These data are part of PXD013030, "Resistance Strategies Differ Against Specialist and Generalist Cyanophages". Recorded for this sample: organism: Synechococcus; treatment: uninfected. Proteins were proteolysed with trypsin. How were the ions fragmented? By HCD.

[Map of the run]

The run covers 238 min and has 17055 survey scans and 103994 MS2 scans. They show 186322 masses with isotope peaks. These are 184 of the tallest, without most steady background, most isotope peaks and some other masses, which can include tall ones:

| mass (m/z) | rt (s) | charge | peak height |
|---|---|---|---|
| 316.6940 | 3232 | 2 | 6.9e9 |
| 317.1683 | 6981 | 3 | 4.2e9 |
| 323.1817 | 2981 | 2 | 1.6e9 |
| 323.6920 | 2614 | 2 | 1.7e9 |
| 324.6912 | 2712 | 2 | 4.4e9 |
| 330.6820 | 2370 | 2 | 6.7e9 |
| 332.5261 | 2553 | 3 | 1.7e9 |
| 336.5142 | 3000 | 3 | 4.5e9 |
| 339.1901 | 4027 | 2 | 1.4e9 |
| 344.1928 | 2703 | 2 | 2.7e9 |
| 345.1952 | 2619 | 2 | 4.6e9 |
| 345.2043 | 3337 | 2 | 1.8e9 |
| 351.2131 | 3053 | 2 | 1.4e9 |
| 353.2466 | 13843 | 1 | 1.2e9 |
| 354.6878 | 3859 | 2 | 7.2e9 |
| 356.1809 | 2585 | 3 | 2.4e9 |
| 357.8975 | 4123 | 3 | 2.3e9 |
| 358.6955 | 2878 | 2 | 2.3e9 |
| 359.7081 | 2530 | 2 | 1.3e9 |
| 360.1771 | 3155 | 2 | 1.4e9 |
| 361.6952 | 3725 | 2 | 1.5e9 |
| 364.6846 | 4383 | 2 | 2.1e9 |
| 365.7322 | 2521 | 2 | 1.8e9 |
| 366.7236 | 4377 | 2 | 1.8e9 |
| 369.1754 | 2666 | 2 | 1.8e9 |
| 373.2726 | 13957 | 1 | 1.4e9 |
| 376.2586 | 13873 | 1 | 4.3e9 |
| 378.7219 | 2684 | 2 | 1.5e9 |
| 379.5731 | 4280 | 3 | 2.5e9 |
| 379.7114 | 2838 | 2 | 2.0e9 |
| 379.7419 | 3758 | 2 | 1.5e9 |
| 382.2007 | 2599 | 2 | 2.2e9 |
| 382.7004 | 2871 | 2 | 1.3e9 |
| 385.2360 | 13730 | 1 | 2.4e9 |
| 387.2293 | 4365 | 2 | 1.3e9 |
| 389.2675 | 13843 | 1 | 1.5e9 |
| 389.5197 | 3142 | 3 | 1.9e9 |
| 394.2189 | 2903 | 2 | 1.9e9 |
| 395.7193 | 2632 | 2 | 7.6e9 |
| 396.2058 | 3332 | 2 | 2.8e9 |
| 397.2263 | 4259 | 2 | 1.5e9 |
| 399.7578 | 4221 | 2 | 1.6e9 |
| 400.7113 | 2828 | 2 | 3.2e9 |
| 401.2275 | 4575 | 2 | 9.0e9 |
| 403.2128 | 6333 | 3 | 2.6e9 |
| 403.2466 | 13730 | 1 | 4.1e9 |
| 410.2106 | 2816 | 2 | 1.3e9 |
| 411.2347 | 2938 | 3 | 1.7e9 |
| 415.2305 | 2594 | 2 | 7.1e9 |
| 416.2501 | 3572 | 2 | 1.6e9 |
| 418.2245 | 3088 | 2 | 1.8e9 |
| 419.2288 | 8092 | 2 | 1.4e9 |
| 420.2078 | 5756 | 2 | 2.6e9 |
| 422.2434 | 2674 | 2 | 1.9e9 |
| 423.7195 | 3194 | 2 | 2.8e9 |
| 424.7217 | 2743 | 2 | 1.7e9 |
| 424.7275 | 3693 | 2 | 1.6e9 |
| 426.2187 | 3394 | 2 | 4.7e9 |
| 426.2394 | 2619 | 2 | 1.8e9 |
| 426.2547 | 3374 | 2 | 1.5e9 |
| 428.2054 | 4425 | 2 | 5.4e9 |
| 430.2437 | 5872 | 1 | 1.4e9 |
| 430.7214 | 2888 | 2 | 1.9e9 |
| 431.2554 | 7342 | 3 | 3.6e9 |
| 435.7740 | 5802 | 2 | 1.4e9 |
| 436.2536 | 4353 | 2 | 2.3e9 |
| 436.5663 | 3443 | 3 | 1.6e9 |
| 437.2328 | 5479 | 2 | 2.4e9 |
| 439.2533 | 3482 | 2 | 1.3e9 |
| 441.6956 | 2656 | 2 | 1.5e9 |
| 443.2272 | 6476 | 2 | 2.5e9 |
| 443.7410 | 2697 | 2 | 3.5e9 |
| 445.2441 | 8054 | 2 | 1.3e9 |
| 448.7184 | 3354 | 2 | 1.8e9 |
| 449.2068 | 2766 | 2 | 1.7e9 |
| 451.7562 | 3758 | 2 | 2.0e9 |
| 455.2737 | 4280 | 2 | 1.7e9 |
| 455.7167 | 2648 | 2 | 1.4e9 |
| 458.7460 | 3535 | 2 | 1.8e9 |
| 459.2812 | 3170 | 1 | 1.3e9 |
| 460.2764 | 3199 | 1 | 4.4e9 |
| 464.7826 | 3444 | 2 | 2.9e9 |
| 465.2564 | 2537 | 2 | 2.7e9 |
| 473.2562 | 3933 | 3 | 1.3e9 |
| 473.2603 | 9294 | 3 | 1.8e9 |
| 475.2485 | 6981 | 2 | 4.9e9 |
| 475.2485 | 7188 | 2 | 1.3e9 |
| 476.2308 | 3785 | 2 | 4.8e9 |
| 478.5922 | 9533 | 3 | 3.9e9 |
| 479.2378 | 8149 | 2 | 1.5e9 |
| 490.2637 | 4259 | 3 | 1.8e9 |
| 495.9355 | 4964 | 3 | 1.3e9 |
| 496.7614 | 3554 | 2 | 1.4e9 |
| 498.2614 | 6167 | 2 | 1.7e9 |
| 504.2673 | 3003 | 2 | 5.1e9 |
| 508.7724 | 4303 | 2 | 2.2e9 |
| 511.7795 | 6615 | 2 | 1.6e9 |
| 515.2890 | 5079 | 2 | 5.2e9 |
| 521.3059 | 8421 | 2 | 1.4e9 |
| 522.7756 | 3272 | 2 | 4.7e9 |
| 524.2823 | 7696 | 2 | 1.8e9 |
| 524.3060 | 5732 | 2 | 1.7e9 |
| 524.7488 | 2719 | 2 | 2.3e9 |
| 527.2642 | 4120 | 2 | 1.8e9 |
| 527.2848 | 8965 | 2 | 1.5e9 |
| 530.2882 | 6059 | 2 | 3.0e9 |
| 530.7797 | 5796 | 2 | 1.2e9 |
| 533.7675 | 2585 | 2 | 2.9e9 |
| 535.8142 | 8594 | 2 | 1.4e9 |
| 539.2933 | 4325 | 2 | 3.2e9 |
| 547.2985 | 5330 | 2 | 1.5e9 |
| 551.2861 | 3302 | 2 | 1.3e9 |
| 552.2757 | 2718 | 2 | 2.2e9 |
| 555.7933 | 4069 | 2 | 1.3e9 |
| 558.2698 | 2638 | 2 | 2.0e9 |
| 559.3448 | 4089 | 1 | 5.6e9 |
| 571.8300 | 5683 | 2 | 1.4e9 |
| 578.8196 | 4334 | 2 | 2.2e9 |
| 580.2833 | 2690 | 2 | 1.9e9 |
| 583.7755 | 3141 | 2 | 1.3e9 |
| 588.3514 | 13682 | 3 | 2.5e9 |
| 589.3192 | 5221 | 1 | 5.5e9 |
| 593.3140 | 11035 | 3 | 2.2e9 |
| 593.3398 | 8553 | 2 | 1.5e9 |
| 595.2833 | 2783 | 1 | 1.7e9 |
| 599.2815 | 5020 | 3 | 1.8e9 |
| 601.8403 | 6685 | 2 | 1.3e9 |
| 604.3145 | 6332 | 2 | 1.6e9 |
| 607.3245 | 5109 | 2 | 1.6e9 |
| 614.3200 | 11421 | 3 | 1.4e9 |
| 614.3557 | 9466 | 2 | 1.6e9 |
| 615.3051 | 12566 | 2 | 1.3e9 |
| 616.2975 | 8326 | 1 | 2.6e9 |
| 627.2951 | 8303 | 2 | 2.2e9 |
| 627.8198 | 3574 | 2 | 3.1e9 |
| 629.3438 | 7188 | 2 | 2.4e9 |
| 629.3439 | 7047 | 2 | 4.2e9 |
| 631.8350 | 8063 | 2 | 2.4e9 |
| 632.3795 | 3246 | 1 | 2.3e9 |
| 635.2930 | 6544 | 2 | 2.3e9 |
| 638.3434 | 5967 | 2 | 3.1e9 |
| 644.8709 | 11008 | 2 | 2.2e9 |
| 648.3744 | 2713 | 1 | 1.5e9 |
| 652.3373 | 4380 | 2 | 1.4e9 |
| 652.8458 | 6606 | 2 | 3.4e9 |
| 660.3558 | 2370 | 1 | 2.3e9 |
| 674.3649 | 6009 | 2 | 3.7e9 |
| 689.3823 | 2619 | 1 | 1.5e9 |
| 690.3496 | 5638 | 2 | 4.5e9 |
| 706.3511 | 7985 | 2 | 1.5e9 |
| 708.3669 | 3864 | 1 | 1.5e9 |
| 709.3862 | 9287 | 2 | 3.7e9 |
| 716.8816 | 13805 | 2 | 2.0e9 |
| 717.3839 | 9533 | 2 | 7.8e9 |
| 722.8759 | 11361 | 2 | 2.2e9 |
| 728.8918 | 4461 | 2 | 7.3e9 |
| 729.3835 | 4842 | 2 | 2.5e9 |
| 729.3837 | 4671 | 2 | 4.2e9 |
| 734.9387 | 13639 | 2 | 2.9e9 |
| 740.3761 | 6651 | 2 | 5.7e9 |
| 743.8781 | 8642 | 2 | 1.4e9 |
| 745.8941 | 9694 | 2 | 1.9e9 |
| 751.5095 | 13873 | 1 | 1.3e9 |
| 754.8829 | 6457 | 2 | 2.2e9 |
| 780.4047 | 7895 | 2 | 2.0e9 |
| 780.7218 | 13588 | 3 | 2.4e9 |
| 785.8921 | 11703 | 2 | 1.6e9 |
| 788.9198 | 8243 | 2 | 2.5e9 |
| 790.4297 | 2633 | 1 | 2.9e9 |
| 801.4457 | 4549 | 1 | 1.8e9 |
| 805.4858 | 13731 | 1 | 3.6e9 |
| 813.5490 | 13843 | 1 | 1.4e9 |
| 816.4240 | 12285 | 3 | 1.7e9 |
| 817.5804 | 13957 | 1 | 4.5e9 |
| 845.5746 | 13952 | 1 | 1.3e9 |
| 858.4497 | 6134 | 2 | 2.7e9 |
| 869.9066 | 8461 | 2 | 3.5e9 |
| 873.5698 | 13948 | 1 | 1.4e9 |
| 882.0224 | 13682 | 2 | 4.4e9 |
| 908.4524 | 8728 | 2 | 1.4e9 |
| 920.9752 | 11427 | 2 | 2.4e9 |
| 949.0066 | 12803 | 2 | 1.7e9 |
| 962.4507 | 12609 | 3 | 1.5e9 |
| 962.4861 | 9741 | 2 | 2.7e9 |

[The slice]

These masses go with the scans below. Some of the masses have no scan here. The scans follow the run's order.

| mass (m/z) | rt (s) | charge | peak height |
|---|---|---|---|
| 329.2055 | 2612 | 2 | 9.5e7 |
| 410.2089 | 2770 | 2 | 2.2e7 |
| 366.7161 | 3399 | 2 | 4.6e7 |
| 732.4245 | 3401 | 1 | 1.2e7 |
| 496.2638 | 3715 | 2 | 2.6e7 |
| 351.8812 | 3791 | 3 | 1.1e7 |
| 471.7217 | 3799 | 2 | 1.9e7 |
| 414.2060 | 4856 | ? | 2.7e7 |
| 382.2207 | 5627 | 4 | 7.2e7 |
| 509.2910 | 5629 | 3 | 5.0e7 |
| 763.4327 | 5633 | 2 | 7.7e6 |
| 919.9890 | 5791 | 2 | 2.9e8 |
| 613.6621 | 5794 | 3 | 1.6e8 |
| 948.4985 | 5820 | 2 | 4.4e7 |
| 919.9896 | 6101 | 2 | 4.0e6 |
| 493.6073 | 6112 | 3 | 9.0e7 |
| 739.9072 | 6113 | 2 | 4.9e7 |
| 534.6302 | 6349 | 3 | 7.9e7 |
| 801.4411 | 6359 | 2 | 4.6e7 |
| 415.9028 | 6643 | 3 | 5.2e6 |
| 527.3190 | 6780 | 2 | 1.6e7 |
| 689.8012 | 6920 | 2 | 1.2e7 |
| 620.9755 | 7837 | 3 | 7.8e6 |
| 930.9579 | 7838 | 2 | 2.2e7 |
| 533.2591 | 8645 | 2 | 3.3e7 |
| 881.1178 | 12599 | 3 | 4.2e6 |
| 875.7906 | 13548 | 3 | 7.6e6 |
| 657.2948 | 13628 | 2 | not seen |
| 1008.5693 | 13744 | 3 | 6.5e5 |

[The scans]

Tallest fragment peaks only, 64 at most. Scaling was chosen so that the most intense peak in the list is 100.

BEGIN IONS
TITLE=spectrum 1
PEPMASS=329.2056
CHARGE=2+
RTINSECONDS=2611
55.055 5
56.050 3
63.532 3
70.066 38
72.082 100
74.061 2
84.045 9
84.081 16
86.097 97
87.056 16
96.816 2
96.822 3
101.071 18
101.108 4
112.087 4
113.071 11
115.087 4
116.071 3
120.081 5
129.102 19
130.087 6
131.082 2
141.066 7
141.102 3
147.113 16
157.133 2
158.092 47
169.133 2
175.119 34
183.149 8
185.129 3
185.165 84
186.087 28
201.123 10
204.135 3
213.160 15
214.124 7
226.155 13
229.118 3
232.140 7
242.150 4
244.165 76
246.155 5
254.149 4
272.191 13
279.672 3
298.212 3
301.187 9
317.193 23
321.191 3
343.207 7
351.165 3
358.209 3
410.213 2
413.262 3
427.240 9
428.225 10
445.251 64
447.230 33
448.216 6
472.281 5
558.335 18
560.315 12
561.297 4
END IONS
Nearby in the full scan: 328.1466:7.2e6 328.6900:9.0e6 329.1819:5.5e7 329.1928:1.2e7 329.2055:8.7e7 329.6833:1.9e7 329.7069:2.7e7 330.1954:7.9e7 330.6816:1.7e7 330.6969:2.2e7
Interpreted peaks: y1 (175.119), y2 (232.140), y5 (445.251), b2 (213.160), y1-NH3 (158.092), y5-NH3 (428.225), a2 (185.165), VAA internal (242.150), V immonium (72.082), L/I immonium (86.097), R-NH3 immonium (112.087)
Likeliest peptide: IVAAAGR - low

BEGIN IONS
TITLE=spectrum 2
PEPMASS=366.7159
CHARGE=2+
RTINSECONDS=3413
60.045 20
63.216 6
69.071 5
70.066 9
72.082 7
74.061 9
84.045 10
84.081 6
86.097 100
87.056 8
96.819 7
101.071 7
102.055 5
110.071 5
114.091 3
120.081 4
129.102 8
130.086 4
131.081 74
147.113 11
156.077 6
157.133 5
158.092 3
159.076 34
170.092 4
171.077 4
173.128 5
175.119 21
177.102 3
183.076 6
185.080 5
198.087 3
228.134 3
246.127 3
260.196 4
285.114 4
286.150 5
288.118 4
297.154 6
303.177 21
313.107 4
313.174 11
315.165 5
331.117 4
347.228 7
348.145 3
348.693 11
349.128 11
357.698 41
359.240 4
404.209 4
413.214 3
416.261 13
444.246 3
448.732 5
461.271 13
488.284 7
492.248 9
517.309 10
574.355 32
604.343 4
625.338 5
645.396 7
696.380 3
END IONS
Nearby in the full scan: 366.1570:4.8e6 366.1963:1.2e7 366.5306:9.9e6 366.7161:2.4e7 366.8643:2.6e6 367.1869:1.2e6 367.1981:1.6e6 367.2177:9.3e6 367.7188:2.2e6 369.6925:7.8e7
Interpreted peaks: y1 (147.113), y2 (260.196), y3 (347.228), y4 (461.271), y5 (574.355), y6 (645.396), b2 (159.076), y1-H2O (129.102), y1-NH3 (130.086), y4-NH3 (444.246), a1 (60.045), a2 (131.081), LN internal (228.134), LNS-H2O internal (297.154), LNS internal (315.165), K-NH3 immonium (84.081), L/I immonium (86.097), N immonium (87.056)
Likeliest peptide: SALNSLK - very high

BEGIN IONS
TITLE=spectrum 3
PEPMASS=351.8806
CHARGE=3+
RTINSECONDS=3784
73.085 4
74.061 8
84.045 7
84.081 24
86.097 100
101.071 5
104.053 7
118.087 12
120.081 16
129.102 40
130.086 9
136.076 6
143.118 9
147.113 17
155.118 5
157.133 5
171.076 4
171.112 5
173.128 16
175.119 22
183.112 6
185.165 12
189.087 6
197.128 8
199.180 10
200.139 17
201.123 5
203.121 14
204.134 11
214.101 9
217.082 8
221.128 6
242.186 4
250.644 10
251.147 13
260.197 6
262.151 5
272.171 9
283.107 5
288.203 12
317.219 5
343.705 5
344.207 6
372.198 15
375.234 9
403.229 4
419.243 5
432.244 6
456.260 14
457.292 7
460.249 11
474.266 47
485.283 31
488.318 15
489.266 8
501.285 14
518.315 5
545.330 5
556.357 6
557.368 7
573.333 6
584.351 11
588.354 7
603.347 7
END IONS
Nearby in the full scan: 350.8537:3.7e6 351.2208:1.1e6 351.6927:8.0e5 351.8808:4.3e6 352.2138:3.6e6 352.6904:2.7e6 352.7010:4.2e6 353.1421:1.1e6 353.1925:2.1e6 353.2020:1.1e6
Interpreted peaks: y1 (147.113), y1++ (74.061), y2 (260.197), y3 (317.219), y4 (432.244), y1-H2O (129.102), y1-NH3 (130.086), y2-H2O (242.186), a2 (185.165), K-NH3 immonium (84.081), L/I immonium (86.097)
Likeliest peptide: VIPAAAVDGLK - high

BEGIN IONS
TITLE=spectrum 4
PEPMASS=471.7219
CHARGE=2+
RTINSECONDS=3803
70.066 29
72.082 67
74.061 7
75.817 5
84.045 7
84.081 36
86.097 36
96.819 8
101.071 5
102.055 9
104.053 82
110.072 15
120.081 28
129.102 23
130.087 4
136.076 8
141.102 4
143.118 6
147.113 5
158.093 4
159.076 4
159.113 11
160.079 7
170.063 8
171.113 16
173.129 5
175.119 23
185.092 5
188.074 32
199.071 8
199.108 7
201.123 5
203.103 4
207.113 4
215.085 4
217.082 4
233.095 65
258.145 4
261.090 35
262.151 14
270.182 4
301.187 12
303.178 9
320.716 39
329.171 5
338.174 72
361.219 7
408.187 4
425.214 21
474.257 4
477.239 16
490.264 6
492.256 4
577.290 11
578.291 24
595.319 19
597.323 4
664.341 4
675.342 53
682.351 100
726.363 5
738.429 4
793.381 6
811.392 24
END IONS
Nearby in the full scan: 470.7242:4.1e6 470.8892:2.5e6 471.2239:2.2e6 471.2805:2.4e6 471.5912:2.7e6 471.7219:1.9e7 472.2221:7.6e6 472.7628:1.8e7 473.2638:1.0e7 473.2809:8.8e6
Interpreted peaks: y1 (175.119), y2 (262.151), y3 (425.214), y5 (595.319), y6 (682.351), y7 (811.392), b2 (261.090), y1-NH3 (158.093), y3-NH3 (408.187), y5-NH3 (578.291), y6-H2O (664.341), y7-H2O (793.381), a2 (233.095), GL-CO internal (143.118), GL internal (171.113), ES-H2O internal (199.071), ES internal (217.082), SGL internal (258.145), E-H2O immonium (84.045), L/I immonium (86.097), E immonium (102.055), M immonium (104.053), Y immonium (136.076)
Likeliest peptide: MESGLYSR - very high

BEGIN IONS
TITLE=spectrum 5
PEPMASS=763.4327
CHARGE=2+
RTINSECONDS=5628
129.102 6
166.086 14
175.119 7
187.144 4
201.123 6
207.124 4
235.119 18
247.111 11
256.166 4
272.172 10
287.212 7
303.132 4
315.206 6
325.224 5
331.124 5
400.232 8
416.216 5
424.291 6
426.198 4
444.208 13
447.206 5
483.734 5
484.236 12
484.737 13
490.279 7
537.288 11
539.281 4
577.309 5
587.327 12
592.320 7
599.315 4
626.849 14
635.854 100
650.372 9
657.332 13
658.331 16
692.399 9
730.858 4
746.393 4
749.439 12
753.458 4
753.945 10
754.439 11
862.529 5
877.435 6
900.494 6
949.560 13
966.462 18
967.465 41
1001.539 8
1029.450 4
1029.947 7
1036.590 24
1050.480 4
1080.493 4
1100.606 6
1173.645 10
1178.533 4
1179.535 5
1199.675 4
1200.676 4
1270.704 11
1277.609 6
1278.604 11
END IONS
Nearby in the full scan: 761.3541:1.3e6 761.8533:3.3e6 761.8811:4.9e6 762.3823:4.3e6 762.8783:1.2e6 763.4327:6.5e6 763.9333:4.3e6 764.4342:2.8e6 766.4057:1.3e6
Interpreted peaks: y1 (175.119), y2 (272.172), y3 (400.232), y4 (537.288), y5 (650.372), y6 (749.439), y7 (862.529), y8 (949.560), y9 (1036.590), y10 (1173.645), y10++ (587.327), y11 (1270.704), y11++ (635.854), y12++ (692.399), b3 (256.166), b5 (490.279), b6 (577.309), y11-H2O++ (626.849), SI internal (201.123), PH-CO internal (207.124), PH internal (235.119)
Likeliest peptide: AALPHSSIVLHQPR - very high
Looks chimeric with: KPVVVTGALQTPTGR/2 at m/z 762.45, with b3 (325.224), b4 (424.291), y9 (900.494), y10 (1001.539), y11 (1100.606), y12 (1199.675)

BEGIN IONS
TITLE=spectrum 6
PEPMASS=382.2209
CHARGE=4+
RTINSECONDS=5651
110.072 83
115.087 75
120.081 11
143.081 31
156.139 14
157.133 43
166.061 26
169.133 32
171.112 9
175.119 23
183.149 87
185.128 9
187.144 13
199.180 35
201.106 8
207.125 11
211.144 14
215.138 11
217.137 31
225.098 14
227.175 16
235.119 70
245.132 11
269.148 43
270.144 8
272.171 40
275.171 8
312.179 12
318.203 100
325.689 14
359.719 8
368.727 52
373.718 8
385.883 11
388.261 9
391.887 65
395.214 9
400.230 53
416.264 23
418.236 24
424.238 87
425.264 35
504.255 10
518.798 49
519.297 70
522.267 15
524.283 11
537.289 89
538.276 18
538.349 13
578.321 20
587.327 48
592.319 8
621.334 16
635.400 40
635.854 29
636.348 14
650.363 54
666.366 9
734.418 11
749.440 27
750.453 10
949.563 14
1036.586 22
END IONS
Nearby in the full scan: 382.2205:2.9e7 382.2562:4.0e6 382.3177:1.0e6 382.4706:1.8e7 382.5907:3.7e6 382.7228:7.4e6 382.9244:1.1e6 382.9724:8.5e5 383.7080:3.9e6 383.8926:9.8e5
Same neutral mass as scan 5, at another charge and at about the same time. Recurring here: scan 5's y2, y3, y4, y6, y8, y9, y10++ and y11++.
Interpreted peaks: y1 (175.119), y2 (272.171), y3 (400.230), y4 (537.289), y4++ (269.148), y5++ (325.689), y6 (749.440), y8 (949.563), y9 (1036.586), y9++ (518.798), y10++ (587.327), y10+++ (391.887), y11++ (635.854), y11+++ (424.238), b2 (143.081), y10-H2O++ (578.321), a2 (115.087), AL-CO internal (157.133), LP-CO internal (183.149), AL internal (185.128), PH-CO internal (207.125), LP internal (211.144), HS internal (225.098), PH internal (235.119), PHSSI internal (522.267), PHSSIV internal (621.334), H immonium (110.072)
Likeliest peptide: AALPHSSIVLHQPR - very high

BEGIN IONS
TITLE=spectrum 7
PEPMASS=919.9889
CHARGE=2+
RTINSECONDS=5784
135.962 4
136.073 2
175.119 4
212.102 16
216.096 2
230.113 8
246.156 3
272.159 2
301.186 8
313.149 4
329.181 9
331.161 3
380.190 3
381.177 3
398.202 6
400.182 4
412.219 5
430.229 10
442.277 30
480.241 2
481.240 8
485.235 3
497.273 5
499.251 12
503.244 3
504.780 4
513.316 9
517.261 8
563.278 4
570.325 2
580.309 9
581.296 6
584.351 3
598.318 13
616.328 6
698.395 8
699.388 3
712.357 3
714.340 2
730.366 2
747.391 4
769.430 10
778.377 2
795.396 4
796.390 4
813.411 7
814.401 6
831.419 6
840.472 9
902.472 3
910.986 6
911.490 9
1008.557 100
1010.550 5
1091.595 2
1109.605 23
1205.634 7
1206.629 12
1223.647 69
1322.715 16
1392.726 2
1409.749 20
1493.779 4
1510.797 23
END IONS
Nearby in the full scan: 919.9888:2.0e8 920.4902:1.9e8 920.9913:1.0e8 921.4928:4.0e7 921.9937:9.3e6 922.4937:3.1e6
Interpreted peaks: y1 (175.119), y2 (246.156), y4 (442.277), y5 (513.316), y6 (584.351), y7 (698.395), y8 (769.430), y9 (840.472), y11 (1008.557), y11++ (504.780), y12 (1109.605), y13 (1223.647), y14 (1322.715), y15 (1409.749), y16 (1510.797), b3 (230.113), b4 (329.181), b5 (430.229), b6 (517.261), b7 (616.328), b8 (730.366), b9 (831.419), y12-H2O (1091.595), y13-H2O (1205.634), y13-NH3 (1206.629), y15-NH3 (1392.726), y16-NH3 (1493.779), y16-NH3++ (747.391), b3-H2O (212.102), b5-H2O (412.219), b6-H2O (499.251), b7-H2O (598.318), b8-H2O (712.357), b9-H2O (813.411), b9-NH3 (814.401), a4 (301.186), prec-H2O++ (910.986), NT internal (216.096), TAV internal (272.159), NTP internal (313.149), prec-H2O++ M+1 (911.490)
Likeliest peptide: GTAVTSVNTPAAANAAPVAR - very high

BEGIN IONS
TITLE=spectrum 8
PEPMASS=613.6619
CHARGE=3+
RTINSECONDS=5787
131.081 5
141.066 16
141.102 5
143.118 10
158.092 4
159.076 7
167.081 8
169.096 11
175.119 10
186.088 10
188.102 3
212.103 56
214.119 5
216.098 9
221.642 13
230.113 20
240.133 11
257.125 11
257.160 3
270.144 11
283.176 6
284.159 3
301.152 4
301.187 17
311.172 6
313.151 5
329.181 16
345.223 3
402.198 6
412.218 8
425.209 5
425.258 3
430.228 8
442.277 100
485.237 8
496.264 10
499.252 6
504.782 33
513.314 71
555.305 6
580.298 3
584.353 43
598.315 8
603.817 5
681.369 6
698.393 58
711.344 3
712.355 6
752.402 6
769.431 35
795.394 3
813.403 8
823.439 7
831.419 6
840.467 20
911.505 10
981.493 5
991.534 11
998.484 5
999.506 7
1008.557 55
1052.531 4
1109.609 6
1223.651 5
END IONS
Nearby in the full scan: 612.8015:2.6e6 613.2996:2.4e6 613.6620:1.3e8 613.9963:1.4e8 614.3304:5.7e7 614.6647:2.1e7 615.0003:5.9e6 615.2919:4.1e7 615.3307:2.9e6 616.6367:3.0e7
Same neutral mass as scan 7, in a different charge state and at about the same time. Recurring here: that scan's y6, y7, y8, y9, y11, y11++, y12 and y13.
Interpreted peaks: y1 (175.119), y3 (345.223), y4 (442.277), y4++ (221.642), y5 (513.314), y5++ (257.160), y6 (584.353), y7 (698.393), y8 (769.431), y9 (840.467), y10 (911.505), y11 (1008.557), y11++ (504.782), y12 (1109.609), y12++ (555.305), y13 (1223.651), b2 (159.076), b3 (230.113), b4 (329.181), b5 (430.228), b9 (831.419), b11 (999.506), y1-NH3 (158.092), y7-NH3 (681.369), y8-NH3 (752.402), y9-NH3 (823.439), y11-NH3 (991.534), y11-NH3++ (496.264), y13-NH3++ (603.817), b2-H2O (141.066), b3-H2O (212.103), b4-H2O (311.172), b5-H2O (412.218), b6-H2O (499.252), b7-H2O (598.315), b8-H2O (712.355), b9-H2O (813.403), b11-H2O (981.493), b12-H2O (1052.531), a2 (131.081), a4 (301.187), PA-CO internal (141.102), PA internal (169.096), AN internal (186.088), NT-CO internal (188.102), VN internal (214.119), NT internal (216.098), PAA internal (240.133), AAN internal (257.125), TPA internal (270.144), SVN internal (301.152), NTP internal (313.151), TSVN internal (402.198)
Likeliest peptide: GTAVTSVNTPAAANAAPVAR - very high

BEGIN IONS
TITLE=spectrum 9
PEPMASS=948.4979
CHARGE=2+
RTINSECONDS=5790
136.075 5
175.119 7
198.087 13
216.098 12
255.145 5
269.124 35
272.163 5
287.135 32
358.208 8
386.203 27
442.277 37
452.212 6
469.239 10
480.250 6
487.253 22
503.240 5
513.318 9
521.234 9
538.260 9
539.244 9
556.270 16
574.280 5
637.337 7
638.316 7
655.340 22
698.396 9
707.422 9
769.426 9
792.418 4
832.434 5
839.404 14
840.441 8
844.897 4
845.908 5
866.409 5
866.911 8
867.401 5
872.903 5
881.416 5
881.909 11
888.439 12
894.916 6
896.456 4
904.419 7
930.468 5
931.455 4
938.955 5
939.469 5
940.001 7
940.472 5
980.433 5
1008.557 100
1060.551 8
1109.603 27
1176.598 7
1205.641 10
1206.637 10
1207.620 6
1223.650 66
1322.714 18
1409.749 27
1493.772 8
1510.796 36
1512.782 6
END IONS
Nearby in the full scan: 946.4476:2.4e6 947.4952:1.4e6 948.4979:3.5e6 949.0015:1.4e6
Compared with scan 8, this peptide measures about 57.02 Da heavier. Recurring here: that scan's y1, y4, y5, y7, y8, y11, y12 and y13. Shifted by that mass: scan 8's b2 to 216.098, b3 to 287.135, b4 to 386.203, b5 to 487.253, b9 to 888.439.
Interpreted peaks: y1 (175.119), y4 (442.277), y5 (513.318), y7 (698.396), y8 (769.426), y11 (1008.557), y12 (1109.603), y13 (1223.650), y14 (1322.714), y15 (1409.749), y16 (1510.796), b2 (216.098), b3 (287.135), b4 (386.203), b5 (487.253), b6 (574.280), b9 (888.439), y13-H2O (1205.641), y16-NH3 (1493.772), y18-NH3++ (832.434), b2-H2O (198.087), b3-H2O (269.124), b5-H2O (469.239), b6-H2O (556.270), b7-H2O (655.340), a4 (358.208), y13-H2O M+1 (1206.637)
Likeliest peptide: [Carbamidomethyl]-GTAVTSVNTPAAANAAPVAR - moderate

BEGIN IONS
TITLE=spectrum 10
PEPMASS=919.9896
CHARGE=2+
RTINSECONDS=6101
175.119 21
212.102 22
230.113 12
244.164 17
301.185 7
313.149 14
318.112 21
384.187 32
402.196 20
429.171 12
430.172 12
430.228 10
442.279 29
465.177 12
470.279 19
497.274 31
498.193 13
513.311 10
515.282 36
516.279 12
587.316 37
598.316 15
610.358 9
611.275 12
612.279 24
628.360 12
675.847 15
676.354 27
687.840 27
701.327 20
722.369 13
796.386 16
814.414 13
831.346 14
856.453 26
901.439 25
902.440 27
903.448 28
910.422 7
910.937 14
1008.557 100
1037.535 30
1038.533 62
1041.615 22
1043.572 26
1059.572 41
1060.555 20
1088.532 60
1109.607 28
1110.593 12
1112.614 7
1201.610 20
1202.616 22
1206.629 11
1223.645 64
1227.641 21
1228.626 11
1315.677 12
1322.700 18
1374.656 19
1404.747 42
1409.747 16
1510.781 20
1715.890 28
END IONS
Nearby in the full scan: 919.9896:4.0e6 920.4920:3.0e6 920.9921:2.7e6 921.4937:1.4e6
The same neutral mass as scan 8, in a different charge state, but 5 min later. Shared peaks include that scan's b3, b5, y1, y4, y5, y11, y12 and y13.
Interpreted peaks: y1 (175.119), y4 (442.279), y5 (513.311), y11 (1008.557), y12 (1109.607), y13 (1223.645), y14 (1322.700), y15 (1409.747), y16 (1510.781), b3 (230.113), b5 (430.228), y13-NH3 (1206.629), b3-H2O (212.102), b7-H2O (598.316), NTP internal (313.149), NTPA internal (384.187), TSVN internal (402.196)
Likeliest peptide: GTAVTSVNTPAAANAAPVAR - very high

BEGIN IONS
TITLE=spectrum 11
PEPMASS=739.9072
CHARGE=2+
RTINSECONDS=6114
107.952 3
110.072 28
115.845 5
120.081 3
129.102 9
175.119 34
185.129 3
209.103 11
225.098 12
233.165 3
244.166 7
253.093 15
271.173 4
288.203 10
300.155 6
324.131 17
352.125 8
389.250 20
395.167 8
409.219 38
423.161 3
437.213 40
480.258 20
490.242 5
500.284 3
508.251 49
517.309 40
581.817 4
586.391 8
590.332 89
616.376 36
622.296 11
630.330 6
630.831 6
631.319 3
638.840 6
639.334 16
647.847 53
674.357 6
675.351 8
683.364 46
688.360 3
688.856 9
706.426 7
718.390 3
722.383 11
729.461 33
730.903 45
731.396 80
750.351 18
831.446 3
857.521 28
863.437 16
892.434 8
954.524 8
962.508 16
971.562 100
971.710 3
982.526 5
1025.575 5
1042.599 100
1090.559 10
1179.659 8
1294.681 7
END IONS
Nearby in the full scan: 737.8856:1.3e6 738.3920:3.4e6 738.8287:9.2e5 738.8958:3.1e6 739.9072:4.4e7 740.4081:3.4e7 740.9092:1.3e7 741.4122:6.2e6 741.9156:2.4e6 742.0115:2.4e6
Interpreted peaks: y1 (175.119), y2 (288.203), y3 (389.250), y4 (517.309), y5 (616.376), y6 (729.461), y7 (857.521), y8 (971.562), y9 (1042.599), y10 (1179.659), y10++ (590.332), y11 (1294.681), y11++ (647.847), y12++ (683.364), b2 (185.129), b3 (300.155), b4 (437.213), b5 (508.251), b6 (622.296), b7 (750.351), b8 (863.437), b9 (962.508), b10 (1090.559), y2-NH3 (271.173), y4-NH3 (500.284), y9-NH3 (1025.575), y10-NH3++ (581.817), y11-H2O++ (638.840), y11-NH3++ (639.334), y12-H2O++ (674.357), b5-H2O (490.242), a4 (409.219), a5 (480.258), prec-H2O++ (730.903), prec-NH3++ (731.396), HA internal (209.103), DH-CO internal (225.098), DH internal (253.093), ADH internal (324.131), ADHA internal (395.167), H immonium (110.072)
Likeliest peptide: IADHANQLVQTIR - very high

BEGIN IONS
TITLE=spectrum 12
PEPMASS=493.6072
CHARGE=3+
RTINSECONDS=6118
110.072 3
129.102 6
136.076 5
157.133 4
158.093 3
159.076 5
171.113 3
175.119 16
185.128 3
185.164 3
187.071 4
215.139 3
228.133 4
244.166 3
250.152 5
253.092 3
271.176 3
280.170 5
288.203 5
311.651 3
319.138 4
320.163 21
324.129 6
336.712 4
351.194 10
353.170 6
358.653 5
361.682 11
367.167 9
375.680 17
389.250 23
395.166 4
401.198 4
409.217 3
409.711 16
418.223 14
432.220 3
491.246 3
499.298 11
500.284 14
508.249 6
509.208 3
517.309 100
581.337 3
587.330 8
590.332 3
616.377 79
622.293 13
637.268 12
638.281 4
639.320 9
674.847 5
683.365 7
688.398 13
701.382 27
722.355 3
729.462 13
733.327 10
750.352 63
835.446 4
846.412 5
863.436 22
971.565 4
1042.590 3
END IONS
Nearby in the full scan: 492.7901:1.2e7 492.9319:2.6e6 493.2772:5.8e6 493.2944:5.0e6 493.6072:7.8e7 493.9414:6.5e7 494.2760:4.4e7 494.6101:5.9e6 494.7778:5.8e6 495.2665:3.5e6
The same neutral mass as scan 11, at another charge and at about the same time. The peaks in common include scan 11's y3, y4, y5, y6, y8, y9, y10++ and y12++.
Interpreted peaks: y1 (175.119), y2 (288.203), y3 (389.250), y4 (517.309), y5 (616.377), y6 (729.462), y8 (971.565), y9 (1042.590), y10++ (590.332), y12++ (683.365), b2 (185.128), b5 (508.249), b6 (622.293), b6++ (311.651), b7 (750.352), b7++ (375.680), b8 (863.436), b8++ (432.220), y1-NH3 (158.093), y2-NH3 (271.176), y4-H2O (499.298), y4-NH3 (500.284), y4-H2O++ (250.152), y12-NH3++ (674.847), b7-NH3 (733.327), b7-NH3++ (367.167), b8-NH3 (846.412), a2 (157.133), a7 (722.355), a8 (835.446), AD-CO internal (159.076), AD internal (187.071), TI internal (215.139), VQ internal (228.133), DH internal (253.092), ADH internal (324.129), ADHA internal (395.166), H immonium (110.072)
Likeliest peptide: IADHANQLVQTIR - very high

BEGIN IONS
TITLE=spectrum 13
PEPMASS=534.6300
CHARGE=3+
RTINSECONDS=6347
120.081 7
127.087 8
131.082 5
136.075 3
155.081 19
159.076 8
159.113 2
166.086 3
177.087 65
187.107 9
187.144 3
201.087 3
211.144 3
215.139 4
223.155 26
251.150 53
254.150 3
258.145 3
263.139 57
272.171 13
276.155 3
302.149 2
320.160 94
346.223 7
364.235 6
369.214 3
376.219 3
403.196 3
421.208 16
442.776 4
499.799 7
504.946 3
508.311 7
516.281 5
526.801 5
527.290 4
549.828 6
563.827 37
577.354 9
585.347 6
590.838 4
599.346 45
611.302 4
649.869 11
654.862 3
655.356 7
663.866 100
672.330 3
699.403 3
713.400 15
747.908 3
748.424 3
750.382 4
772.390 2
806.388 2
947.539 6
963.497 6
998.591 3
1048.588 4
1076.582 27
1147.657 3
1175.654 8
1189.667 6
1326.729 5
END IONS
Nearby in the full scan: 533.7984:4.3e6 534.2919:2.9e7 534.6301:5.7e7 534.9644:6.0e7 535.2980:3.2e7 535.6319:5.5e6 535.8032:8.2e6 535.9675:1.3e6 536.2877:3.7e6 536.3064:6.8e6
Interpreted peaks: y2 (177.087), y3 (276.155), b2 (251.150), b3 (364.235), b5 (577.354), b8++ (442.776), b9 (998.591), b9++ (499.799), b10++ (563.827), b11++ (599.346), b12 (1326.729), b12++ (663.866), b13++ (713.400), y2-H2O (159.076), y3-H2O (258.145), b3-H2O (346.223), b11-NH3++ (590.838), b12-H2O++ (654.862), b12-NH3++ (655.356), b14-H2O++ (747.908), a2 (223.155), VS-CO internal (159.113), VS internal (187.107), AE internal (201.087), PI internal (211.144)
Likeliest peptide: HLLGRPPINQAEVSA - very high

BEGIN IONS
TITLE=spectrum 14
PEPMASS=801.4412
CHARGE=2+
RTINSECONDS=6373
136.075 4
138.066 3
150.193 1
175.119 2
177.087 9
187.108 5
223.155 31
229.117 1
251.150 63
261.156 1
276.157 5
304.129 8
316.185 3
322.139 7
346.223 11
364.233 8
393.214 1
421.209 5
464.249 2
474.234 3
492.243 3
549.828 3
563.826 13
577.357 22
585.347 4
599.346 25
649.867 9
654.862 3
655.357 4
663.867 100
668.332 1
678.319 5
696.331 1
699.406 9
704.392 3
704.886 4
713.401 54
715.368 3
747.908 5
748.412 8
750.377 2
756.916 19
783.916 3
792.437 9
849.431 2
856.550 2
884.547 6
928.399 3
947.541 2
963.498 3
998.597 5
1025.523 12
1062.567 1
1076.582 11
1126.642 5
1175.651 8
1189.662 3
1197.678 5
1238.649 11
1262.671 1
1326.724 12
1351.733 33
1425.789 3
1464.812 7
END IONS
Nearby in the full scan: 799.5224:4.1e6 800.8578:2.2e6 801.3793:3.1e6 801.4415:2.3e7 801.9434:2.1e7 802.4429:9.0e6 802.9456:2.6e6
Same neutral mass as scan 13, in a different charge state and at about the same time. Shared peaks include scan 13's b9, b10++, b11++, b12, b12++, b13++, y2 and y3.
Interpreted peaks: y2 (177.087), y3 (276.157), y10 (1025.523), y12 (1238.649), y13 (1351.733), y14 (1464.812), b2 (251.150), b3 (364.233), b5 (577.357), b8 (884.547), b9 (998.597), b10 (1126.642), b10++ (563.826), b11 (1197.678), b11++ (599.346), b12 (1326.724), b12++ (663.867), b13 (1425.789), b13++ (713.401), b14++ (756.916), b3-H2O (346.223), b12-H2O++ (654.862), b12-NH3++ (655.357), b13-H2O++ (704.392), b13-NH3++ (704.886), b14-H2O++ (747.908), a2 (223.155), a8 (856.550), prec-H2O++ (792.437), VS internal (187.108), EV internal (229.117), b14-H2O++ M+1 (748.412)
Likeliest peptide: HLLGRPPINQAEVSA - very high

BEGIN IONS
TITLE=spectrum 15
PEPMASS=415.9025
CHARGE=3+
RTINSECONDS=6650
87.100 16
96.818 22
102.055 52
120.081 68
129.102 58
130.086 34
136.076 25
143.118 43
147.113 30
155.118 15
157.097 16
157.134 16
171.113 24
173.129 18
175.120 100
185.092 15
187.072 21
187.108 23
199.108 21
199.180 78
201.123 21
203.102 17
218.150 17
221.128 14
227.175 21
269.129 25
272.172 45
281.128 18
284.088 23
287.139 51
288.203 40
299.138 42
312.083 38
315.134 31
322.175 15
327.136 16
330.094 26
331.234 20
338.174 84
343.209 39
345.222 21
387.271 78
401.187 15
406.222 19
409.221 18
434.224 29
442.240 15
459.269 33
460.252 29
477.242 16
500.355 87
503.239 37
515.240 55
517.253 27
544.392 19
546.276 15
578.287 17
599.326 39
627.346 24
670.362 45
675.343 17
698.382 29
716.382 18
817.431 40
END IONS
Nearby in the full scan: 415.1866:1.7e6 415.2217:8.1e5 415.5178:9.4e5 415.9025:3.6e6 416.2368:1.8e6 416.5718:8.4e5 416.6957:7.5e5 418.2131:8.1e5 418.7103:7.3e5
Interpreted peaks: y1 (175.120), y5 (599.326), y6 (670.362), y7 (817.431), y7++ (409.221), b2 (227.175), a2 (199.180), F immonium (120.081)
Likeliest peptide: IITTFASSIHR - very high

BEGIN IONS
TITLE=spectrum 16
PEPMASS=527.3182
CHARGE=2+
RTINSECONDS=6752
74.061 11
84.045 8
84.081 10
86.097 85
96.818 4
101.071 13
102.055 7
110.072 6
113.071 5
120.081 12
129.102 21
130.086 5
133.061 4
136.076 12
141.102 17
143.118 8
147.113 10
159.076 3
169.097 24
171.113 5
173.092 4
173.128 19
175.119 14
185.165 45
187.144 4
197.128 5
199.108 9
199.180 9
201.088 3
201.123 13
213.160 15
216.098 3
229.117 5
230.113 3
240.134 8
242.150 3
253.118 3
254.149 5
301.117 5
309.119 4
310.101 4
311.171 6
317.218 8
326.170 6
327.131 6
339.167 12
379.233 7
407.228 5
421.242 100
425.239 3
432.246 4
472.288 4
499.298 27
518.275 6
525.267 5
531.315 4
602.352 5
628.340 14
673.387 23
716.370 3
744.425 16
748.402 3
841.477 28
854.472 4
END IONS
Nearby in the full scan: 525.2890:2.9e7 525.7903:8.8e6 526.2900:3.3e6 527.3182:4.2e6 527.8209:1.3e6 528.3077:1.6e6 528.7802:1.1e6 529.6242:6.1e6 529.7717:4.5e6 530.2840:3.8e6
Same neutral mass as scan 3, at another charge, but 49 min later. Recurring here: that scan's y1, y3 and y4.
Interpreted peaks: y1 (147.113), y3 (317.218), y4 (432.246), y5 (531.315), y6 (602.352), y7 (673.387), y8 (744.425), y9 (841.477), y9++ (421.242), b2 (213.160), y1-H2O (129.102), y1-NH3 (130.086), a2 (185.165), PA-CO internal (141.102), AV-CO internal (143.118), PA internal (169.097), AV internal (171.113), PAA internal (240.134), AAV internal (242.150), PAAA internal (311.171), PAAAVD internal (525.267), K-NH3 immonium (84.081), L/I immonium (86.097)
Likeliest peptide: VIPAAAVDGLK - very high

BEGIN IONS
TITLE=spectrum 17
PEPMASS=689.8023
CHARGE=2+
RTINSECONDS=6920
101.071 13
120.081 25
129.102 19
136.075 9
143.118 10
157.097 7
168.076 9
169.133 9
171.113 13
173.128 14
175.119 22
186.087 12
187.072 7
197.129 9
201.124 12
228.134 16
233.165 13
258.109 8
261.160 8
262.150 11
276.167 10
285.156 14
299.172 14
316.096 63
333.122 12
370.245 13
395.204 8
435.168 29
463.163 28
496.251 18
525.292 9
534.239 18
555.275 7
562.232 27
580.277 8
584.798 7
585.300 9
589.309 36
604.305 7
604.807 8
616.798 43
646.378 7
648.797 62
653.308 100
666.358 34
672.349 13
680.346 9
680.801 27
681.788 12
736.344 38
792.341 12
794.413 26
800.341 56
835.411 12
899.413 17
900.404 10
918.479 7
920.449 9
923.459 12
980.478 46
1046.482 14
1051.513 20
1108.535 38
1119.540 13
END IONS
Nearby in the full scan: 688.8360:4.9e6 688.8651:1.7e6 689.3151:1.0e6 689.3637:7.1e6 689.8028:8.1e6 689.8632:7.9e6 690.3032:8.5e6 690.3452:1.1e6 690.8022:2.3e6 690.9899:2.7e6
Interpreted peaks: y1 (175.119), y2 (262.150), y6 (800.341), y7 (899.413), y8 (1046.482), b2 (186.087), b3 (333.122), b2-H2O (168.076), b3-NH3 (316.096), b4-NH3 (463.163), b5-NH3 (562.232), a1 (101.071), prec-H2O++ (680.801), F immonium (120.081)
Likeliest peptide: QGM[Oxidation]FVMPFM[Dioxidation]SR - low or QGM[Oxidation]FVM[Dioxidation]PFMSR - low
Too few site-determining ions to place the modification firmly.

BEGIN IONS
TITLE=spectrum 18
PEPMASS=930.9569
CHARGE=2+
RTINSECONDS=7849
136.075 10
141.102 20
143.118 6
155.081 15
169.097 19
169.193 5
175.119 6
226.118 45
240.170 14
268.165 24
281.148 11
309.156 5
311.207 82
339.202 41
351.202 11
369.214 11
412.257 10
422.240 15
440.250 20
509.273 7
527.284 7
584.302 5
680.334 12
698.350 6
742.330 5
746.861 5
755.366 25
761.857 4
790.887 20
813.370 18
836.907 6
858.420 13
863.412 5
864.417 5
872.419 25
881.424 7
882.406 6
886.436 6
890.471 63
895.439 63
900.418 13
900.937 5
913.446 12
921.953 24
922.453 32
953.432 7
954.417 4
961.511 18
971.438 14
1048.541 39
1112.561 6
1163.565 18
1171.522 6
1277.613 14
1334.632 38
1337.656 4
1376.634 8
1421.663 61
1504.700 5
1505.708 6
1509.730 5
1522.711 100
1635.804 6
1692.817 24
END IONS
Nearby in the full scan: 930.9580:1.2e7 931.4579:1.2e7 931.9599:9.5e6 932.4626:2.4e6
Interpreted peaks: y2 (281.148), y6 (680.334), y8 (890.471), y9 (961.511), y10 (1048.541), y11 (1163.565), y12 (1277.613), y13 (1334.632), y14 (1421.663), y15 (1522.711), y15++ (761.857), y16 (1635.804), y17 (1692.817), y18++ (895.439), b2 (169.097), b3 (226.118), b4 (339.202), b5 (440.250), b6 (527.284), b7 (584.302), b8 (698.350), b9 (813.370), b11 (971.438), b16 (1509.730), b16++ (755.366), b17++ (790.887), b18++ (872.419), y15-H2O (1504.700), y18-H2O++ (886.436), b5-H2O (422.240), b6-H2O (509.273), b11-H2O (953.432), b11-NH3 (954.417), b16-NH3++ (746.861), b18-H2O++ (863.412), a2 (141.102), a4 (311.207), a5 (412.257), prec-H2O++ (921.953), prec-NH3++ (922.453), PG internal (155.081), PGI internal (268.165), PGIT internal (369.214), Y immonium (136.075), y15-H2O M+1 (1505.708)
Likeliest peptide: APGITSGNDSAPLRGDAYV - very high

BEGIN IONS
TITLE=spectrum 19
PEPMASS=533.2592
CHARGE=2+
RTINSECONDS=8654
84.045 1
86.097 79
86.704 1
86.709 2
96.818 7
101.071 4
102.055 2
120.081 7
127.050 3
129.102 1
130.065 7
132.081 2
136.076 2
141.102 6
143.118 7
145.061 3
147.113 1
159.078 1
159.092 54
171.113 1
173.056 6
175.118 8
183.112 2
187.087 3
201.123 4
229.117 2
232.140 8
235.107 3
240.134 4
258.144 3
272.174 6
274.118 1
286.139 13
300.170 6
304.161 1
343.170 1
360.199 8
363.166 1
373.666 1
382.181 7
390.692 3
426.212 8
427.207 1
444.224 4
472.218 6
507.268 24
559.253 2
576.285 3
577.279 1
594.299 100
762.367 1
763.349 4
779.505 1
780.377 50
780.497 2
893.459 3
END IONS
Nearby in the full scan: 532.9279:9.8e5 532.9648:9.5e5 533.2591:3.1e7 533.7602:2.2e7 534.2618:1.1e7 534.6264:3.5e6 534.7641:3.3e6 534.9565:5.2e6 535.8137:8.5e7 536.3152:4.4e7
Interpreted peaks: y1 (175.118), y2 (232.140), y3 (360.199), y4 (507.268), y5 (594.299), y6 (780.377), y6++ (390.692), y7 (893.459), b2 (173.056), b3 (286.139), b4 (472.218), b5 (559.253), y3-NH3 (343.170), y5-H2O (576.285), y5-NH3 (577.279), y6-H2O (762.367), y6-NH3 (763.349), y6-NH3++ (382.181), a2 (145.061), a3 (258.144), a4 (444.224), DL-CO internal (201.123), DL internal (229.117), SF internal (235.107), LW-CO internal (272.174), WS internal (274.118), LW internal (300.170), SFQ internal (363.166), Q-NH3 immonium (84.045), L/I immonium (86.097), Q immonium (101.071), F immonium (120.081), W immonium (159.092)
Likeliest peptide: GDLWSFQGR - very high

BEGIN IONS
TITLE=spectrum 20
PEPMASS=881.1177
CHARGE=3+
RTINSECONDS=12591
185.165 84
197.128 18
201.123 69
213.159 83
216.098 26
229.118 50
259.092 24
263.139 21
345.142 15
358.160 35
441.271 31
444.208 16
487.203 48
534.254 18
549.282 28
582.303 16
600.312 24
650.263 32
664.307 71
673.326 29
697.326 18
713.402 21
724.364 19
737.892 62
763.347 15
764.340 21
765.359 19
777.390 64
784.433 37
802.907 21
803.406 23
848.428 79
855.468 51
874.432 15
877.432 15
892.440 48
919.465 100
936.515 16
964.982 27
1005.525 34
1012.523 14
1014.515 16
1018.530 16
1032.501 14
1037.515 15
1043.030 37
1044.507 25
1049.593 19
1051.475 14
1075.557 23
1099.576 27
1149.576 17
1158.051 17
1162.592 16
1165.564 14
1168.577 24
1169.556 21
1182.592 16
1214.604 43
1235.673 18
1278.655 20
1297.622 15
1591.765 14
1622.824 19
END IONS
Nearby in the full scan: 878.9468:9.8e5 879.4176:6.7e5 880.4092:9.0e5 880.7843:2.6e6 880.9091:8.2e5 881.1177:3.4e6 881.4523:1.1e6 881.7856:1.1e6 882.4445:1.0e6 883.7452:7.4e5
Interpreted peaks: y4 (549.282), y5 (664.307), y6 (777.390), y7 (848.428), y8 (919.465), y9 (1018.530), y10 (1075.557), y11 (1162.592), y14 (1591.765), y21++ (1158.051), y22++ (1214.604), b2 (213.159), b4 (441.271), b9 (936.515), b10 (1049.593), b11 (1235.673), b15 (1622.824), y5-CH4SO (600.312), y7-CH4SO (784.433), y8-CH4SO (855.468), y22-CH4SO++ (1182.592), b15-H2O++ (802.907), b15-NH3++ (803.406), a2 (185.165), LS internal (201.123), QS internal (216.098), ID internal (229.118)
Likeliest peptide: IVIDLSSAHIWDQSGVAALDQVM[Oxidation]R isolated at M+1 - very high

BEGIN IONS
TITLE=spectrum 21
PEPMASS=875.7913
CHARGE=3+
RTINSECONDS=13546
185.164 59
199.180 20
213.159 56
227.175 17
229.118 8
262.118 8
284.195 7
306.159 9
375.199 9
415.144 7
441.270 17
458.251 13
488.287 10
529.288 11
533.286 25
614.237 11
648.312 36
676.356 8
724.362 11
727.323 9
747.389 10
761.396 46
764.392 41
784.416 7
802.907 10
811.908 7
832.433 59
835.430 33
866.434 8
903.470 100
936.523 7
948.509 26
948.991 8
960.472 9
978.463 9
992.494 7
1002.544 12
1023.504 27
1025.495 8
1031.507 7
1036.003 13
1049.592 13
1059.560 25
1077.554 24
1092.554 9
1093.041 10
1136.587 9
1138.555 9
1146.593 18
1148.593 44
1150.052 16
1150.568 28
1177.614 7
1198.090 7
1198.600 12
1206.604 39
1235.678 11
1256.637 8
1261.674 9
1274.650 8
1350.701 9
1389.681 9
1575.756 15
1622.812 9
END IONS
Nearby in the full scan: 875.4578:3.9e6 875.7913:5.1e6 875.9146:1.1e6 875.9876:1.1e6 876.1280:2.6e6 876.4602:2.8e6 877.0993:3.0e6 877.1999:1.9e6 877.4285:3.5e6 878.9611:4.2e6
Interpreted peaks: y2 (306.159), y4 (533.286), y5 (648.312), y6 (761.396), y7 (832.433), y8 (903.470), y9 (1002.544), y10 (1059.560), y11 (1146.593), y12 (1274.650), y13 (1389.681), y14 (1575.756), y18++ (992.494), y19++ (1036.003), y20++ (1092.554), y21++ (1150.052), y22++ (1206.604), b2 (213.159), b4 (441.270), b10 (1049.592), b11 (1235.678), b12 (1350.701), b15 (1622.812), b15++ (811.908), y12-H2O (1256.637), y22-NH3++ (1198.090), b15-H2O++ (802.907), a2 (185.164), ID internal (229.118), y22-NH3++ M+1 (1198.600)
Likeliest peptide: IVIDLSSAHIWDQSGVAALDQVMR isolated at M+1 - very high

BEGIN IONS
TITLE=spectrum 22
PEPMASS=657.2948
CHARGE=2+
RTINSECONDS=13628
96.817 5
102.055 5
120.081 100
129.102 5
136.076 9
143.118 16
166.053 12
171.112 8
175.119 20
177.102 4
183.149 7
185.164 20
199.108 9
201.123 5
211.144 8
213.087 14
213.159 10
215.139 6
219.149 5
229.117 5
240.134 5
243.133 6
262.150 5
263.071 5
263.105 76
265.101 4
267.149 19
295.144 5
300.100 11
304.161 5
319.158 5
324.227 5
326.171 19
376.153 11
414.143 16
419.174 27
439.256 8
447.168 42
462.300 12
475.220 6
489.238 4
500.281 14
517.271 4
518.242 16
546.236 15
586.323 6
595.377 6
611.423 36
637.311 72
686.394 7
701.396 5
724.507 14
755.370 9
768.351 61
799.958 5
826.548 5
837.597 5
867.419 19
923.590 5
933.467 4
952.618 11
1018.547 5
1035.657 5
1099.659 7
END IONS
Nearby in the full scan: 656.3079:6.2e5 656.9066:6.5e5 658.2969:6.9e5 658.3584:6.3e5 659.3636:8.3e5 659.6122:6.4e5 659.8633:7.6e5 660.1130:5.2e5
Interpreted peaks: y1 (175.119), y2 (262.150), y5 (637.311), y5++ (319.158), y6 (768.351), y7 (867.419), b3 (300.100), b4 (447.168), b5 (546.236), a4 (419.174), a5 (518.242), F immonium (120.081)
Likeliest peptide: [Gln->pyro-Glu]-QGMFVMPFMSR - very high

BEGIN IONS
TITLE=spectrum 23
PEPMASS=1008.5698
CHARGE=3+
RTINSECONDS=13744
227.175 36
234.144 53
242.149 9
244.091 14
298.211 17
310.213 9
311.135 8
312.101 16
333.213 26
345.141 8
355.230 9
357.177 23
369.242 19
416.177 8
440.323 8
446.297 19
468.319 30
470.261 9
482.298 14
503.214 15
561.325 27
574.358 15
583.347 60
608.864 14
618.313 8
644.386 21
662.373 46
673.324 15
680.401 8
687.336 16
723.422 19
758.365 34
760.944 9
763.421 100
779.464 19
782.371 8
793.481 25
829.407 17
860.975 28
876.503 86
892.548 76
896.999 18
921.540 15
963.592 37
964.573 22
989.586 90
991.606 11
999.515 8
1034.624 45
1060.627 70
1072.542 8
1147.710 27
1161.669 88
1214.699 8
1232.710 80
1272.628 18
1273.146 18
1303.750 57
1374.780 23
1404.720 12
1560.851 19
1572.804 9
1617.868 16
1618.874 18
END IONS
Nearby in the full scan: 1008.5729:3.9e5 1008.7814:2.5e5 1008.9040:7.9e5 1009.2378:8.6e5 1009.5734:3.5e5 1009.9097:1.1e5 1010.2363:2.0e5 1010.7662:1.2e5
Interpreted peaks: y2 (234.144), y3 (333.213), y4 (446.297), y5 (561.325), y6 (662.373), y7 (763.421), y8 (876.503), y9 (989.586), y10 (1060.627), y11 (1161.669), y12 (1232.710), y13 (1303.750), y14 (1374.780), y16 (1560.851), y17 (1617.868), b2 (227.175), b3 (298.211), b4 (355.230), b5 (468.319), b6 (583.347), b7 (680.401), b8 (793.481), b9 (892.548), b10 (963.592), b11 (1034.624), b12 (1147.710), y12-H2O (1214.699), a5 (440.323), LAG internal (242.149), GGE internal (244.091), PLV internal (310.213), TGGE internal (345.141), AGLD internal (357.177), y17 M+1 (1618.874)
Likeliest peptide: LLAGLDPLVAALSATGGEAAATAILTTDLVSK - very high

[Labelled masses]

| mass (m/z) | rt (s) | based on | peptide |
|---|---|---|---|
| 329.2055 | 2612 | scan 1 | IVAAAGR (only a guess) |
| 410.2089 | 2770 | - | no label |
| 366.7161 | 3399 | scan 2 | SALNSLK |
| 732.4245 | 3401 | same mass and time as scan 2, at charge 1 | SALNSLK |
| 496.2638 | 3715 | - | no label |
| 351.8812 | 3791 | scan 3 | VIPAAAVDGLK |
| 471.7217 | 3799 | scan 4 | MESGLYSR |
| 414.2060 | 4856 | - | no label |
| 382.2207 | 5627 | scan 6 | AALPHSSIVLHQPR |
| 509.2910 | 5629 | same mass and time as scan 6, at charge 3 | AALPHSSIVLHQPR |
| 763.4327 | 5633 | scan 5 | AALPHSSIVLHQPR |
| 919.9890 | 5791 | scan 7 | GTAVTSVNTPAAANAAPVAR |
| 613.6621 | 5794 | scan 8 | GTAVTSVNTPAAANAAPVAR |
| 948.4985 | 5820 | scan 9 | [Carbamidomethyl]-GTAVTSVNTPAAANAAPVAR (uncertain) |
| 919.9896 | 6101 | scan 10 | GTAVTSVNTPAAANAAPVAR |
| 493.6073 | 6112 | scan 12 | IADHANQLVQTIR |
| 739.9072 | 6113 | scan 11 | IADHANQLVQTIR |
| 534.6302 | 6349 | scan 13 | HLLGRPPINQAEVSA |
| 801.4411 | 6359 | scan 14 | HLLGRPPINQAEVSA |
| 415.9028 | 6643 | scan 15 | IITTFASSIHR |
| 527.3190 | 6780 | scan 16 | VIPAAAVDGLK |
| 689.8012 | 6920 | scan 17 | QGM[Oxidation]FVMPFM[Dioxidation]SR (site uncertain) |
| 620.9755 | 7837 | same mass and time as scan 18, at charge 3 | APGITSGNDSAPLRGDAYV |
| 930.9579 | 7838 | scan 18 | APGITSGNDSAPLRGDAYV |
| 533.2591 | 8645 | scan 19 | GDLWSFQGR |
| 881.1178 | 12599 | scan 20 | IVIDLSSAHIWDQSGVAALDQVM[Oxidation]R isolated at M+1 |
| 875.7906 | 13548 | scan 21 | IVIDLSSAHIWDQSGVAALDQVMR isolated at M+1 |
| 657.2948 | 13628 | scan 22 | [Gln->pyro-Glu]-QGMFVMPFMSR |
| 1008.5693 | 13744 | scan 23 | LLAGLDPLVAALSATGGEAAATAILTTDLVSK |